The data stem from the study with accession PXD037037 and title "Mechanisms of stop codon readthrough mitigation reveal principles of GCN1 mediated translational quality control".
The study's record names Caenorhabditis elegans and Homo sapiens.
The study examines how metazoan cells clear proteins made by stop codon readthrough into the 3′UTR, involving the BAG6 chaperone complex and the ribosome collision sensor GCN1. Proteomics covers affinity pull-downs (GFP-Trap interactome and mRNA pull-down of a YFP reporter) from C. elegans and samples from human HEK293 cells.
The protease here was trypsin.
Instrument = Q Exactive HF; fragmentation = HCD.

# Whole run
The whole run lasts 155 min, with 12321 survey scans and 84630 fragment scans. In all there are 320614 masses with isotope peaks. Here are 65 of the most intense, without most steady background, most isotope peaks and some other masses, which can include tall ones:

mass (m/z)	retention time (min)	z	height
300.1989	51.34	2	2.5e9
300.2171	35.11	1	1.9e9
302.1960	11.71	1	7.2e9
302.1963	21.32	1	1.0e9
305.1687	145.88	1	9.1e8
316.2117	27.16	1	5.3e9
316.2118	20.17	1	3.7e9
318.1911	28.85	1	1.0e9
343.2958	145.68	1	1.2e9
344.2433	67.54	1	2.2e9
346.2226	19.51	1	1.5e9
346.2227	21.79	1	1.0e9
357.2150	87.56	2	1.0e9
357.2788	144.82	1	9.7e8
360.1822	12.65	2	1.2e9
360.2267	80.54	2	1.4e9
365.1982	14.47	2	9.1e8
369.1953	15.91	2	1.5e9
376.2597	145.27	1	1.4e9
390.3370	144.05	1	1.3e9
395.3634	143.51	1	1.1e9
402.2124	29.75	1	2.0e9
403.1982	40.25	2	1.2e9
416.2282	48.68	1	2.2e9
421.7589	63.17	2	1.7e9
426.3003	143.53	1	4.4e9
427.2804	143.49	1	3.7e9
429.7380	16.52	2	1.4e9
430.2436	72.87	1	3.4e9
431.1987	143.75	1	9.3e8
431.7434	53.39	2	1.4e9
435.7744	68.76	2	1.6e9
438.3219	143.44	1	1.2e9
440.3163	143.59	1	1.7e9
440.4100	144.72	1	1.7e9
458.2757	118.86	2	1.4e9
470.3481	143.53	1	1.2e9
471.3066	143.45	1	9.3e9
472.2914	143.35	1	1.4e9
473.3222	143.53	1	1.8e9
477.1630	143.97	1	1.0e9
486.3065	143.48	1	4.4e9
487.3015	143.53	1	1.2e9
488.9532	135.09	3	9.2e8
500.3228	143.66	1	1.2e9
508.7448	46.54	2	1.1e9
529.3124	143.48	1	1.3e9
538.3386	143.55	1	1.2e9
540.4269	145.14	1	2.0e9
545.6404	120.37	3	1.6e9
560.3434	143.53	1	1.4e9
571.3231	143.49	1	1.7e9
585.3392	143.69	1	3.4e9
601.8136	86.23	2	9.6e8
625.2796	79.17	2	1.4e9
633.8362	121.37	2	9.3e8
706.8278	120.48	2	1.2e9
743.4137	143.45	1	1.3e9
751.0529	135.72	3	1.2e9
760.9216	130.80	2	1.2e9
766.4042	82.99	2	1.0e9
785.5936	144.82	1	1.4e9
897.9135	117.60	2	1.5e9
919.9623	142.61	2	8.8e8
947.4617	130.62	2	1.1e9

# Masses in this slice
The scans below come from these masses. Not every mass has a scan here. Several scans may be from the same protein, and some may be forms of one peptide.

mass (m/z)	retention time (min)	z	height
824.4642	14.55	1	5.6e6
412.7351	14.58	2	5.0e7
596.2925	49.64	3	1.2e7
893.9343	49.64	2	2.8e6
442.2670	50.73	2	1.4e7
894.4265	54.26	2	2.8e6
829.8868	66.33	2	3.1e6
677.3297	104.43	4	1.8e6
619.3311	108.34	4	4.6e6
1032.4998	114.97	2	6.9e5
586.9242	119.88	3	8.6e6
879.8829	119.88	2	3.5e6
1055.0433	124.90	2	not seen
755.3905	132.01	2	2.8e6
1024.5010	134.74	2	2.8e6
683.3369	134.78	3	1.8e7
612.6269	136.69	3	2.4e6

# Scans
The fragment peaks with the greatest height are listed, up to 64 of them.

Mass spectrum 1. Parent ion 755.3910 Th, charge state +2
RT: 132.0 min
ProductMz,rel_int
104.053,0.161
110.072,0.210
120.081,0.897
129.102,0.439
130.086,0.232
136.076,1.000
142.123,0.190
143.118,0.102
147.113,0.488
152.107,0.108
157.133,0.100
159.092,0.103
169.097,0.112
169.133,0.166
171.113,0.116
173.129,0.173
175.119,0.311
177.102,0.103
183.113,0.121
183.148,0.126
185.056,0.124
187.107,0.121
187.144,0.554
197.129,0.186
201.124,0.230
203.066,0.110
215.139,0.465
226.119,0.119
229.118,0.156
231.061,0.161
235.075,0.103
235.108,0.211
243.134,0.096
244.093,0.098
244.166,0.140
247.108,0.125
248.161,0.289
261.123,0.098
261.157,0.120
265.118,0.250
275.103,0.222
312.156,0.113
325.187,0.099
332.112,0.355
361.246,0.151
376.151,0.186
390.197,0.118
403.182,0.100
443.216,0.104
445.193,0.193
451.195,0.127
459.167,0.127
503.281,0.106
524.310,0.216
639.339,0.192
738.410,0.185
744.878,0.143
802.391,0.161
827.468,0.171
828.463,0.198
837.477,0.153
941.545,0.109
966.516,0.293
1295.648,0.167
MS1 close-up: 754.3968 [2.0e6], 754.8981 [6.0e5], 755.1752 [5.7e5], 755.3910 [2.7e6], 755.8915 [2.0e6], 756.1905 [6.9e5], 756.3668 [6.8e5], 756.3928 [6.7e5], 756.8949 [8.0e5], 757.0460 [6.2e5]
Putative peptide: LTDDVEVVDYLTK
Probability correct: 99%
From: PolyA-specific ribonuclease subunit panl-2 (panl-2, P53015)
Peak assignments: {"147.113": "y1", "248.161": "y2", "361.246": "y3", "524.310": "y4", "639.339": "y5", "738.410": "y6", "837.477": "y7", "966.516": "y8", "1295.648": "y11", "215.139": "b2", "445.193": "b4", "129.102": "y1-H2O", "130.086": "y1-NH3", "197.129": "b2-H2O", "312.156": "b3-H2O", "187.144": "a2", "332.112": "TDD internal", "443.216": "DVEV internal", "136.076": "imm(Y)"}

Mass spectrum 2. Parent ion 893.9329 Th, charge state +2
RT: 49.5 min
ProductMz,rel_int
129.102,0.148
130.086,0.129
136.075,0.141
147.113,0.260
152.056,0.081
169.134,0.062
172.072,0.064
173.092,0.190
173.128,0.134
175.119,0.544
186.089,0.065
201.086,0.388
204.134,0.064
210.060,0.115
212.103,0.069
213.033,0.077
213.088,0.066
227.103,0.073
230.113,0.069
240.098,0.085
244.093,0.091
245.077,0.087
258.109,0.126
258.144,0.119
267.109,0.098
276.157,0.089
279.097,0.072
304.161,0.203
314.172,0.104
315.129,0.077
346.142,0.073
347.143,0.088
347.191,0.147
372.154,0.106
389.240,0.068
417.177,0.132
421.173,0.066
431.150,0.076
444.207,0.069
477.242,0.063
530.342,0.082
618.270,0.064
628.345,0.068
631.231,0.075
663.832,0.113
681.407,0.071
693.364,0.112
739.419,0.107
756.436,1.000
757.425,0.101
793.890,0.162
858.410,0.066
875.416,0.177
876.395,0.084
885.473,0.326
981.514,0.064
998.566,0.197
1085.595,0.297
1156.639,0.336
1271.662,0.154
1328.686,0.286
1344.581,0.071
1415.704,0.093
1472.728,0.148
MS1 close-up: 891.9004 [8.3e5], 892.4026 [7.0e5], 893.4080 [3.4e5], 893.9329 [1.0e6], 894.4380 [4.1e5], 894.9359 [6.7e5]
Putative peptide: AENGSGDASLEPENLRK
Probability correct: 99%
From: Heterogeneous nuclear ribonucleoprotein A1 (hrpa-1, Q22037)
Peak assignments: {"147.113": "y1", "530.342": "y4", "756.436": "y6", "885.473": "y7", "998.566": "y8", "1085.595": "y9", "1156.639": "y10", "1271.662": "y11", "1328.686": "y12", "1415.704": "y13", "1472.728": "y14", "793.890": "y15(2+)", "858.410": "y16(2+)", "201.086": "b2", "315.129": "b3", "372.154": "b4", "631.231": "b7", "129.102": "y1-H2O", "130.086": "y1-NH3", "739.419": "y6-NH3", "173.092": "a2", "172.072": "NG internal", "227.103": "EP internal", "244.093": "EN internal"}

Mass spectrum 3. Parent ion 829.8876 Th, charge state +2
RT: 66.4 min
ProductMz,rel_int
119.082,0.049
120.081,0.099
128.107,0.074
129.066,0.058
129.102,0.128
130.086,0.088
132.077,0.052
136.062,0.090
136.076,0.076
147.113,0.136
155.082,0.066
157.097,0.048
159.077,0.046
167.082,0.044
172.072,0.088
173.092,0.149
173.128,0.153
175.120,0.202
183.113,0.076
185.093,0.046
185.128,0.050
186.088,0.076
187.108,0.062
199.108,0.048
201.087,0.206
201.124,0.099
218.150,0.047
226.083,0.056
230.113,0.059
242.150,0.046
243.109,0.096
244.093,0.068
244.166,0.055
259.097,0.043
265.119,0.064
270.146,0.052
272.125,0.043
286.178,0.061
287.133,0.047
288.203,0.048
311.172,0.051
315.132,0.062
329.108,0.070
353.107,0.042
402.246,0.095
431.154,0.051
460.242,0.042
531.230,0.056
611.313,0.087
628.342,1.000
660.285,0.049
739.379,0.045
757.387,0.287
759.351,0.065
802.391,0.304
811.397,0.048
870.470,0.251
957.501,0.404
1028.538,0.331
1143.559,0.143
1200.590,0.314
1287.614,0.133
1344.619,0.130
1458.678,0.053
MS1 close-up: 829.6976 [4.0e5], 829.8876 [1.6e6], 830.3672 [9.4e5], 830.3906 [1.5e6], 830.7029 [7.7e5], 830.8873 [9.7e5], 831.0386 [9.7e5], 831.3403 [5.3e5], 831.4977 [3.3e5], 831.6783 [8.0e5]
Relative to scan 2, this peptide measures about 128.09 Da lighter. Recurring here: that scan's b2 and b3. Shifted by that mass: that scan's y4 to 402.246 (y3 here), y6 to 628.342 (y5 here), y7 to 757.387 (y6 here), y8 to 870.470 (y7 here), y9 to 957.501 (y8 here).
Putative peptide: AENGSGDASLEPENLR
Probability correct: 99%
From: Heterogeneous nuclear ribonucleoprotein A1 (hrpa-1, Q22037)
Peak assignments: {"175.120": "y1", "288.203": "y2", "402.246": "y3", "628.342": "y5", "757.387": "y6", "870.470": "y7", "957.501": "y8", "1028.538": "y9", "1143.559": "y10", "1200.590": "y11", "1287.614": "y12", "1344.619": "y13", "1458.678": "y14", "201.087": "b2", "315.132": "b3", "611.313": "y5-NH3", "739.379": "y6-H2O", "173.092": "a2", "287.133": "a3", "159.077": "AS internal", "172.072": "NG internal", "173.128": "SL-CO internal", "183.113": "SL-H2O internal", "201.124": "SL internal", "226.083": "EN-H2O internal", "244.093": "EN internal"}

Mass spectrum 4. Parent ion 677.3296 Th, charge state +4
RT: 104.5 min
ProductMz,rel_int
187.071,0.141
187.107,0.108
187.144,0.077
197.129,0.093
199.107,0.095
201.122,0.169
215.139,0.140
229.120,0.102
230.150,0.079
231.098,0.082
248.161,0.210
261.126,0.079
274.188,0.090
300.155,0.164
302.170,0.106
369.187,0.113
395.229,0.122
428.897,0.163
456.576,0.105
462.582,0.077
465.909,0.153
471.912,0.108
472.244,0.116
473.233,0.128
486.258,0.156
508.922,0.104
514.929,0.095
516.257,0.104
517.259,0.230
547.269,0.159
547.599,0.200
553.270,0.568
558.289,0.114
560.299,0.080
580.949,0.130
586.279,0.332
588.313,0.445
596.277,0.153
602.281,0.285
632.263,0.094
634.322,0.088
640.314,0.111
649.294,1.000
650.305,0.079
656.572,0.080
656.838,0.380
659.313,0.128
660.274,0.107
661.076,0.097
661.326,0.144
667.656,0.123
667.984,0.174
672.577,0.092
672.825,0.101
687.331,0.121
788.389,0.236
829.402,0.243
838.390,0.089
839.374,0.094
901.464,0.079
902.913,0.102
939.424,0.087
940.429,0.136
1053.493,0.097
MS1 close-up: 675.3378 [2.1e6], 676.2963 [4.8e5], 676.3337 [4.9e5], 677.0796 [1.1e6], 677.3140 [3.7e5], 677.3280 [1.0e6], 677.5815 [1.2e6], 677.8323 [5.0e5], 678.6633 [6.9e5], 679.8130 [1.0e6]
Putative peptide: RLYVSGVREDHTEDM(ox)LTEYFTK as its M+1 isotope
Probability correct: 99%
From: Heterogeneous nuclear ribonucleoprotein A1 (hrpa-1, Q22037)
Peak assignments: {"248.161": "y2", "395.229": "y3", "558.289": "y4", "687.331": "y5", "788.389": "y6", "901.464": "y7", "588.313": "b10(2+)", "656.838": "b11(2+)", "471.912": "b12(3+)", "514.929": "b13(3+)", "829.402": "b14(2+)", "553.270": "b14(3+)", "902.913": "b15(2+)", "602.281": "b15(3+)", "230.150": "y2-H2O", "661.076": "precursor-CH4SO(4+)", "672.577": "precursor-H2O(4+)", "672.825": "precursor-NH3(4+)", "472.244": "b12(3+) 13C", "661.326": "precursor-CH4SO(4+) 13C"}

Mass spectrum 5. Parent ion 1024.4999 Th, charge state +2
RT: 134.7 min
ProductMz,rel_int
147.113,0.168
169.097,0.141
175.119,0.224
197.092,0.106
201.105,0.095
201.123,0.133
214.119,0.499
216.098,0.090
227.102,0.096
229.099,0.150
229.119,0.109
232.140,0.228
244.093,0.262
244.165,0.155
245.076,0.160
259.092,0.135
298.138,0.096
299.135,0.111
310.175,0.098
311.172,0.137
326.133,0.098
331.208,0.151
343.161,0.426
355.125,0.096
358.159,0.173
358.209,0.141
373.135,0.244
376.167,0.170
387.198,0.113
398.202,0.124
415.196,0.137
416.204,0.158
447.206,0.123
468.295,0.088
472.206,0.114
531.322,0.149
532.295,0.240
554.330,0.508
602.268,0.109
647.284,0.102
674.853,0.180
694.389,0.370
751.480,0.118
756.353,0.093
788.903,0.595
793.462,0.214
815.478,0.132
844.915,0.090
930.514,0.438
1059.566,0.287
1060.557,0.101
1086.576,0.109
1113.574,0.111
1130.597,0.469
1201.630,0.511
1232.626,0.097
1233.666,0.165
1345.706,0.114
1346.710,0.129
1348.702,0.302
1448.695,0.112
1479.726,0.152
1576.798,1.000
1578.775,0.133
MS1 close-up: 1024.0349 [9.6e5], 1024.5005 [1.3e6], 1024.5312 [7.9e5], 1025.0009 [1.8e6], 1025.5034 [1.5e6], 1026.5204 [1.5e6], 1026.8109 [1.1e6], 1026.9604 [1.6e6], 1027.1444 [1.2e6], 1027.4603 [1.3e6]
Putative peptide: VNEEPMFAAEHVYSIVGR
Probability correct: 99%
From: Elongation factor Tu, mitochondrial (tufm-1, G5ECM6)
Peak assignments: {"175.119": "y1", "232.140": "y2", "331.208": "y3", "531.322": "y5", "694.389": "y6", "793.462": "y7", "930.514": "y8", "1059.566": "y9", "1130.597": "y10", "1201.630": "y11", "1348.702": "y12", "674.853": "y12(2+)", "1479.726": "y13", "1576.798": "y14", "788.903": "y14(2+)", "214.119": "b2", "343.161": "b3", "472.206": "b4", "1113.574": "y10-NH3", "844.915": "y15-NH3(2+)", "197.092": "b2-NH3", "326.133": "b3-NH3", "201.105": "PM-CO internal", "201.123": "SI internal", "216.098": "NE-CO internal", "227.102": "EP internal", "229.099": "PM internal", "244.093": "NE internal", "259.092": "EE internal", "355.125": "NEE-H2O internal", "373.135": "NEE internal", "376.167": "PMF internal", "447.206": "PMFA internal", "647.284": "PMFAAE internal"}

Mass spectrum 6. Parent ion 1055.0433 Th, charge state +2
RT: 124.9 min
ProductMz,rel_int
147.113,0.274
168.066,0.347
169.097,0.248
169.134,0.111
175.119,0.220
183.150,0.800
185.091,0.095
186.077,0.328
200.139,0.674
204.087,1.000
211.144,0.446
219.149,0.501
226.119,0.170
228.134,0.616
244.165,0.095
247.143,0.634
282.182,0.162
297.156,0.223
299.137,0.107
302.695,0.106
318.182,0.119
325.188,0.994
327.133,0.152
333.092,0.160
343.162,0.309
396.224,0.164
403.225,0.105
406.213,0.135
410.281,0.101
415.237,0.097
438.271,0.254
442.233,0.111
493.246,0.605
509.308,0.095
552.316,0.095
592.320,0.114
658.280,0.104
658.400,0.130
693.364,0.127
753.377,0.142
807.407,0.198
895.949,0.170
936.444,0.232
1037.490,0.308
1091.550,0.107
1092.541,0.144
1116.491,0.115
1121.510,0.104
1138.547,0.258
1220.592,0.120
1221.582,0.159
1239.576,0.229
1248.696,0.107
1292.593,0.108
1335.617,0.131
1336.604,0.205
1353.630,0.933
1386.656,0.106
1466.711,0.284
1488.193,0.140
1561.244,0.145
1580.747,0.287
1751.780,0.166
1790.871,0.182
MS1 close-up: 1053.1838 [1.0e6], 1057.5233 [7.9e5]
Putative peptide: FVAPININTTTENTVSC(cam)VK as its M+1 isotope
Probability correct: 99%
From: PolyA-specific ribonuclease subunit panl-2 (panl-2, P53015)
Peak assignments: {"147.113": "y1", "406.213": "y3", "493.246": "y4", "592.320": "y5", "693.364": "y6", "807.407": "y7", "936.444": "y8", "1037.490": "y9", "1138.547": "y10", "1239.576": "y11", "1353.630": "y12", "1466.711": "y13", "1580.747": "y14", "1790.871": "y16", "895.949": "y16(2+)", "247.143": "b2", "318.182": "b3", "415.237": "b4", "1121.510": "y10-NH3", "1221.582": "y11-H2O", "1335.617": "y12-H2O", "1336.604": "y12-NH3", "219.149": "a2", "282.182": "API internal", "325.188": "PIN internal", "396.224": "APIN internal", "438.271": "PINI internal", "552.316": "PININ internal"}

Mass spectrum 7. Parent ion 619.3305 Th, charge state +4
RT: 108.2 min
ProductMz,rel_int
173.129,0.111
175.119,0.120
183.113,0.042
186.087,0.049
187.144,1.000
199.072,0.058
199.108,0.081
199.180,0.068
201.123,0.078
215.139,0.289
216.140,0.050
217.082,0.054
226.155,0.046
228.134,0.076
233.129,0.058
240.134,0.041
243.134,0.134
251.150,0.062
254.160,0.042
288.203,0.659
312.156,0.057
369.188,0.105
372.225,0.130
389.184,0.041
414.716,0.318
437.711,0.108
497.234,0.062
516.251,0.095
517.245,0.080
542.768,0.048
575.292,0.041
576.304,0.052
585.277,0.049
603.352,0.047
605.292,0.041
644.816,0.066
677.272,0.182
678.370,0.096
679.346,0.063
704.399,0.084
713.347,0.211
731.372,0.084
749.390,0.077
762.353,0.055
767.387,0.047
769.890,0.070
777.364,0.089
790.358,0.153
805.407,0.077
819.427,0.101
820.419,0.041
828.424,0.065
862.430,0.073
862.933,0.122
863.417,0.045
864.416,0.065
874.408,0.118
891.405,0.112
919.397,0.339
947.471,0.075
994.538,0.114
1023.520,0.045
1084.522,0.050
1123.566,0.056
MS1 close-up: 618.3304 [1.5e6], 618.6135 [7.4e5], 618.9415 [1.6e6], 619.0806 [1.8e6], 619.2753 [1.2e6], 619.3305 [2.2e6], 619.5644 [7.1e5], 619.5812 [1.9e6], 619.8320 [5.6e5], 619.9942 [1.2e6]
Putative peptide: no reliable match

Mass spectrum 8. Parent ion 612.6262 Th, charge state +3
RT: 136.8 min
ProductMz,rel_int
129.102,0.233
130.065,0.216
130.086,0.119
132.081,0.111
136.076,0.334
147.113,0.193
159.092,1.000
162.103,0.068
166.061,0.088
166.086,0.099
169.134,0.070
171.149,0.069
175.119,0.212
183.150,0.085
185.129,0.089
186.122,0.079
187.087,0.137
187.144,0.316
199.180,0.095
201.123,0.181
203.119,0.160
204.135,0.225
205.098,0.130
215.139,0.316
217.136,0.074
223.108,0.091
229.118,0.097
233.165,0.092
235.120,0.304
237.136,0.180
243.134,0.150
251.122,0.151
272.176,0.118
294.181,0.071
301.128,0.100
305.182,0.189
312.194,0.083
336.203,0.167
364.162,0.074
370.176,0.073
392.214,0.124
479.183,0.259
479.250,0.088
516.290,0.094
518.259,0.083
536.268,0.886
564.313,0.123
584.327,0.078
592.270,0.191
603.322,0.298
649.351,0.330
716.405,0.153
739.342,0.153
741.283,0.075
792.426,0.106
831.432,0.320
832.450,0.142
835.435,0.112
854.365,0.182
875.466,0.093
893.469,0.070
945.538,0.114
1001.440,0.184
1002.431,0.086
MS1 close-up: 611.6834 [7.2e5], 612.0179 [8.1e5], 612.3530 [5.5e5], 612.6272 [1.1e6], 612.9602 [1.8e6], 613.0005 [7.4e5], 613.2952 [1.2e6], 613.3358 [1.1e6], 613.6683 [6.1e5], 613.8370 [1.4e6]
Putative peptide: FDPHEDLFWIGSSTGK
Probability correct: 99%
From: PolyA-specific ribonuclease subunit panl-2 (panl-2, P53015)
Peak assignments: {"147.113": "y1", "204.135": "y2", "305.182": "y3", "392.214": "y4", "479.250": "y5", "536.268": "y6", "649.351": "y7", "835.435": "y8", "741.283": "b6", "854.365": "b7", "1001.440": "b8", "129.102": "y1-H2O", "130.086": "y1-NH3", "186.122": "y2-H2O", "518.259": "y6-H2O", "364.162": "PHE internal", "592.270": "PHEDL internal", "739.342": "PHEDLF internal", "159.092": "imm(W)"}
Likely interfering peptide: VHVIDLDTIDISNLNR (3+), giving y1 175.119, b2 237.136, b3 336.203, y4 516.290, b5 564.313, y5 603.322, y6 716.405, b7 792.426, y7 831.432, b8 893.469

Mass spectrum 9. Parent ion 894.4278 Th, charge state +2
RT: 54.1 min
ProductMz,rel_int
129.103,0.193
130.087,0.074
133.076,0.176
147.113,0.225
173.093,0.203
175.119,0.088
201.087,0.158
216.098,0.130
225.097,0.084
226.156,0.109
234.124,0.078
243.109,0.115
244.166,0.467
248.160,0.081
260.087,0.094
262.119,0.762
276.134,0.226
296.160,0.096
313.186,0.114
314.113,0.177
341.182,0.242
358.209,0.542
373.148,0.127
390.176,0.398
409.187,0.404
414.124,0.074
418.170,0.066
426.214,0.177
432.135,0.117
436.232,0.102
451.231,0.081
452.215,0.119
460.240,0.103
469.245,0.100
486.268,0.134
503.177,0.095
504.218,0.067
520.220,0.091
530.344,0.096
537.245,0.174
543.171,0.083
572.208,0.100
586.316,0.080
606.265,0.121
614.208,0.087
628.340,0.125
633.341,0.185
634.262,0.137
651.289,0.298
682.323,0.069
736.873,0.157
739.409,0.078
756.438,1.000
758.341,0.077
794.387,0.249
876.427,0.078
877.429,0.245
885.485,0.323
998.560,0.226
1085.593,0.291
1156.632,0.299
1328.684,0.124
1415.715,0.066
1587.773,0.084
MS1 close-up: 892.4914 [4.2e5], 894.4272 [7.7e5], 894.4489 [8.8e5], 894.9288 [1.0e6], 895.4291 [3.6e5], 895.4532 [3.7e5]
Relative to scan 2, the neutral mass is about 0.99 Da heavier. Shared peaks include that scan's y4, y6, y7, y8, y9, y10, y12 and y13. Moved by the same mass, divided by the ion's charge: that scan's y15(2+) to 794.387.
Putative peptide: AEN(deam)GSGDASLEPENLRK
Probability correct: 99%
From: Heterogeneous nuclear ribonucleoprotein A1 (hrpa-1, Q22037)
Peak assignments: {"147.113": "y1", "530.344": "y4", "756.438": "y6", "885.485": "y7", "998.560": "y8", "1085.593": "y9", "1156.632": "y10", "1328.684": "y12", "1415.715": "y13", "736.873": "y14(2+)", "1587.773": "y15", "794.387": "y15(2+)", "201.087": "b2", "129.103": "y1-H2O", "130.087": "y1-NH3", "739.409": "y6-NH3", "614.208": "b7-H2O", "173.093": "a2", "260.087": "N(deam)GS internal"}

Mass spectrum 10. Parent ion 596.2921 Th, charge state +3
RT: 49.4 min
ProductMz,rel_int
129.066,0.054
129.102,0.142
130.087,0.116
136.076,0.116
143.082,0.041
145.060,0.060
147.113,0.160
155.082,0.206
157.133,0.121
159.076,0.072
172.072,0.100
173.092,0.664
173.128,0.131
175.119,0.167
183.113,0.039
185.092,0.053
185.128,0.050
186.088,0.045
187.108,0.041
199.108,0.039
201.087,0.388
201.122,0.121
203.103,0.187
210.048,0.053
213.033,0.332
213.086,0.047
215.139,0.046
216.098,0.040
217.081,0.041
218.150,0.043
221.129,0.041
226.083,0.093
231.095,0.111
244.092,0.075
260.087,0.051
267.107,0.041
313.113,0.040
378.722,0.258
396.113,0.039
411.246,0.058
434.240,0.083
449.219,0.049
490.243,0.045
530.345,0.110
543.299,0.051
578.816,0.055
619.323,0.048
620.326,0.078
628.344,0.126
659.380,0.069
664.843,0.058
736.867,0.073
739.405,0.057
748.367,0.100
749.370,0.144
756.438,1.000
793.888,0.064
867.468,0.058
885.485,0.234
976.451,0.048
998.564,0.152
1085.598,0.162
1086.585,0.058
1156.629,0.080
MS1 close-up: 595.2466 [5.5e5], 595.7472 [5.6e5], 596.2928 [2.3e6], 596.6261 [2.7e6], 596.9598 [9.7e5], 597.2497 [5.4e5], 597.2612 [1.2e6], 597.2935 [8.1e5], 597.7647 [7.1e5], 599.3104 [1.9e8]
The same neutral mass as scan 2, at another charge and at about the same time. The peaks in common include that scan's y1, y4, y6, y7, y8, y9, y10 and y15(2+).
Putative peptide: AENGSGDASLEPENLRK
Probability correct: 99%
From: Heterogeneous nuclear ribonucleoprotein A1 (hrpa-1, Q22037)
Peak assignments: {"147.113": "y1", "530.345": "y4", "659.380": "y5", "756.438": "y6", "378.722": "y6(2+)", "885.485": "y7", "998.564": "y8", "1085.598": "y9", "543.299": "y9(2+)", "1156.629": "y10", "578.816": "y10(2+)", "664.843": "y12(2+)", "736.867": "y14(2+)", "793.888": "y15(2+)", "201.087": "b2", "129.102": "y1-H2O", "130.087": "y1-NH3", "739.405": "y6-NH3", "867.468": "y7-H2O", "434.240": "y7-H2O(2+)", "173.092": "a2", "145.060": "GS internal", "159.076": "AS internal", "172.072": "NG internal", "173.128": "SL-CO internal", "183.113": "SL-H2O internal", "201.122": "SL internal", "216.098": "EN-CO internal", "226.083": "EN-H2O internal", "244.092": "EN internal", "260.087": "SGD internal"}

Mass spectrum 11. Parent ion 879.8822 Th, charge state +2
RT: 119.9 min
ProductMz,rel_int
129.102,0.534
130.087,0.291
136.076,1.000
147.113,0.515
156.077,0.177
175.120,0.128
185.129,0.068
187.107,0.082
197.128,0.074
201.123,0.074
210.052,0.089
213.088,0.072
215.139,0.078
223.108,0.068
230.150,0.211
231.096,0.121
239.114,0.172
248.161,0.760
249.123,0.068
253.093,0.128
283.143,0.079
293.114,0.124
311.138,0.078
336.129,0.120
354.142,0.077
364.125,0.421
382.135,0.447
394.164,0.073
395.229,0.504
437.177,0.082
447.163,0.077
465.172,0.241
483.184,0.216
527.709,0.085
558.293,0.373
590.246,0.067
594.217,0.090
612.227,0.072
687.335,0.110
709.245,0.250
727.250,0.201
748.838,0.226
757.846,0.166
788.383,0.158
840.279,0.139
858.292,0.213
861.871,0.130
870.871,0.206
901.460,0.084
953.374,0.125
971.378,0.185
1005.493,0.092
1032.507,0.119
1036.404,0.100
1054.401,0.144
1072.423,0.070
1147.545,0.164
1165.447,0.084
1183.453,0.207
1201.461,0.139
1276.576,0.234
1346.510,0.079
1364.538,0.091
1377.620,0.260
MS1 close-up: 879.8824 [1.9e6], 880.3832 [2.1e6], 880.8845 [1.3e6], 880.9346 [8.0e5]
Putative peptide: EDHTEDMLTEYFTK
Probability correct: 99%
From: Heterogeneous nuclear ribonucleoprotein A1 (hrpa-1, Q22037)
Peak assignments: {"147.113": "y1", "248.161": "y2", "395.229": "y3", "558.293": "y4", "687.335": "y5", "788.383": "y6", "901.460": "y7", "1032.507": "y8", "1276.576": "y10", "1377.620": "y11", "757.846": "y12(2+)", "382.135": "b3", "483.184": "b4", "612.227": "b5", "727.250": "b6", "858.292": "b7", "971.378": "b8", "1072.423": "b9", "1201.461": "b10", "1364.538": "b11", "129.102": "y1-H2O", "130.087": "y1-NH3", "230.150": "y2-H2O", "748.838": "y12-H2O(2+)", "364.125": "b3-H2O", "465.172": "b4-H2O", "594.217": "b5-H2O", "709.245": "b6-H2O", "840.279": "b7-H2O", "953.374": "b8-H2O", "527.709": "b9-H2O(2+)", "1183.453": "b10-H2O", "1346.510": "b11-H2O", "354.142": "a3", "870.871": "precursor-H2O(2+)", "197.128": "LT-H2O internal", "213.088": "TE-H2O internal", "215.139": "LT internal", "231.096": "TE internal", "239.114": "HT internal", "249.123": "FT internal", "253.093": "DH internal", "283.143": "YF-CO internal", "293.114": "EY internal", "311.138": "YF internal", "394.164": "TEY internal", "136.076": "imm(Y)"}

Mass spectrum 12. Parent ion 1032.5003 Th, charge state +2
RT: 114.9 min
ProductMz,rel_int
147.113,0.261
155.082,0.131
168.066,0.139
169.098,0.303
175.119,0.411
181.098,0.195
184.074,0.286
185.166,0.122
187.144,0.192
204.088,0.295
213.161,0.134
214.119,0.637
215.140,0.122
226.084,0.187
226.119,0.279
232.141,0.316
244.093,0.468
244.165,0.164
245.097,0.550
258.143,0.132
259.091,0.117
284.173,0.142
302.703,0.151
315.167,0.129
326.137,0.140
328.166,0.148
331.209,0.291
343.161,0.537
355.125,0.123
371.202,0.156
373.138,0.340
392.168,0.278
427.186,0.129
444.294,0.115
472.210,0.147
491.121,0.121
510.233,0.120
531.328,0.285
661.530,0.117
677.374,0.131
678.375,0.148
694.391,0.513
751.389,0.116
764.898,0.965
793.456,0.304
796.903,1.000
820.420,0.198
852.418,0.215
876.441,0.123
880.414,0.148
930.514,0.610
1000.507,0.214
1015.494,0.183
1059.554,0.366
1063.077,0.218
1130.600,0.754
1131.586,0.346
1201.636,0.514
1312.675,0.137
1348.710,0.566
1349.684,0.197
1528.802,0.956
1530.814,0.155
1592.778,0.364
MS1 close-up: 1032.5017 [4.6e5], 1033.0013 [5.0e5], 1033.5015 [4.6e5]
Compared with scan 5, the neutral mass is about 16.00 Da heavier. Recurring here: scan 5's y5, y6, y7, y8, y9, y10, y11 and y12. Shifted by that mass, divided by the ion's charge: that scan's y14 to 1592.778, y14(2+) to 796.903.
Putative peptide: VNEEPM(ox)FAAEHVYSIVGR
Probability correct: 99%
From: Elongation factor Tu, mitochondrial (tufm-1, G5ECM6)
Peak assignments: {"175.119": "y1", "232.141": "y2", "331.209": "y3", "444.294": "y4", "531.328": "y5", "694.391": "y6", "793.456": "y7", "930.514": "y8", "1059.554": "y9", "1130.600": "y10", "1201.636": "y11", "1348.710": "y12", "1592.778": "y14", "796.903": "y14(2+)", "214.119": "b2", "343.161": "b3", "472.210": "b4", "677.374": "y6-NH3", "1528.802": "y14-CH4SO", "764.898": "y14-CH4SO(2+)", "852.418": "y15-H2O(2+)", "326.137": "b3-NH3", "315.167": "a3", "185.166": "IV-CO internal", "213.161": "IV internal", "226.084": "NE-H2O internal", "244.093": "NE internal", "245.097": "PM(ox) internal", "259.091": "EE internal", "355.125": "NEE-H2O internal", "373.138": "NEE internal", "392.168": "PM(ox)F internal"}

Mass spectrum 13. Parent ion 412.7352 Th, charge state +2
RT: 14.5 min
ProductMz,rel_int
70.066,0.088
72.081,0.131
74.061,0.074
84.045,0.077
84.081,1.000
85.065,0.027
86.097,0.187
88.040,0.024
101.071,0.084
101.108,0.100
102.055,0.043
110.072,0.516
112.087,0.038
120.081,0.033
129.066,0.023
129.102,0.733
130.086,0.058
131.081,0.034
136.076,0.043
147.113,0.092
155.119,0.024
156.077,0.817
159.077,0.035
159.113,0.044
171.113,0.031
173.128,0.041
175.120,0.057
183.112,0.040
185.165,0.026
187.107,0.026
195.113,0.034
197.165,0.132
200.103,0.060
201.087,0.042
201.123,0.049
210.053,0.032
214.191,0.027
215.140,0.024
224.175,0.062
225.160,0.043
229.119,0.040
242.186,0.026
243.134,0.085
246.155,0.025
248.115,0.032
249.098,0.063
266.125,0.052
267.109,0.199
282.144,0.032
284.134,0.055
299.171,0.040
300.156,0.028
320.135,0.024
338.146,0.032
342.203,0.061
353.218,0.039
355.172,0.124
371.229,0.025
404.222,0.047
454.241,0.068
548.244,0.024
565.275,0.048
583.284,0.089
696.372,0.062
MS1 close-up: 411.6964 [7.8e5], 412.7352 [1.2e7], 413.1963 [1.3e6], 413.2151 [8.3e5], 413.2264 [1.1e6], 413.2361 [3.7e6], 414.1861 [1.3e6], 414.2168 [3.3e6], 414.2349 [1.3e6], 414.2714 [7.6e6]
Putative peptide: KLEVAQH
Probability correct: 99%
From: Large ribosomal subunit protein eL43 (rpl-37A, Q9U2A8)
Peak assignments: {"156.077": "y1", "284.134": "y2", "355.172": "y3", "454.241": "y4", "583.284": "y5", "696.372": "y6", "242.186": "b2", "371.229": "b3", "266.125": "y2-H2O", "267.109": "y2-NH3", "338.146": "y3-NH3", "565.275": "y5-H2O", "224.175": "b2-H2O", "225.160": "b2-NH3", "353.218": "b3-H2O", "101.108": "a1", "214.191": "a2", "404.222": "precursor-NH3(2+)", "171.113": "VA internal", "200.103": "AQ internal", "201.123": "EV-CO internal", "215.140": "LE-CO internal", "229.119": "EV internal", "243.134": "LE internal", "282.144": "EVA-H2O internal", "299.171": "VAQ internal", "300.156": "EVA internal", "342.203": "LEV internal", "72.081": "imm(V)", "84.045": "imm(E-H2O)", "84.081": "imm(K-NH3)", "86.097": "imm(L/I)", "101.071": "imm(Q)", "102.055": "imm(E)", "110.072": "imm(H)"}

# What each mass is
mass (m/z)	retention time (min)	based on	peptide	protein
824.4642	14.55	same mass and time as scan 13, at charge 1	KLEVAQH	rpl-37A
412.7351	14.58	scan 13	KLEVAQH	rpl-37A
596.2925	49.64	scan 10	AENGSGDASLEPENLRK	hrpa-1
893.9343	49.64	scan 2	AENGSGDASLEPENLRK	hrpa-1
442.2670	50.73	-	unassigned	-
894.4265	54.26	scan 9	AEN(deam)GSGDASLEPENLRK	hrpa-1
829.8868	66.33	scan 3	AENGSGDASLEPENLR	hrpa-1
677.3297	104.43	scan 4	RLYVSGVREDHTEDM(ox)LTEYFTK as its M+1 isotope	hrpa-1
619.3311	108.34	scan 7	unassigned	-
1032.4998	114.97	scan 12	VNEEPM(ox)FAAEHVYSIVGR	tufm-1
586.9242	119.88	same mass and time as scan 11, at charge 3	EDHTEDMLTEYFTK	hrpa-1
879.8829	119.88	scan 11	EDHTEDMLTEYFTK	hrpa-1
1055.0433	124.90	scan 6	FVAPININTTTENTVSC(cam)VK as its M+1 isotope	panl-2
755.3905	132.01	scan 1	LTDDVEVVDYLTK	panl-2
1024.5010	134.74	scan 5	VNEEPMFAAEHVYSIVGR	tufm-1
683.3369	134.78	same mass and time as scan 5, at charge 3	VNEEPMFAAEHVYSIVGR	tufm-1
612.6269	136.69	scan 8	FDPHEDLFWIGSSTGK	panl-2

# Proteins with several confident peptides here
- Scans 1, 6 and 8: 3 peptides of PolyA-specific ribonuclease subunit panl-2 (panl-2, P53015). These scans cover residues 14-48 and 956-968 of its 1131 residues.
- Scans 2, 3, 4, 9, 10 and 11: 4 peptides of Heterogeneous nuclear ribonucleoprotein A1 (hrpa-1, Q22037). These scans cover residues 8-24 and 115-136 of its 346 residues.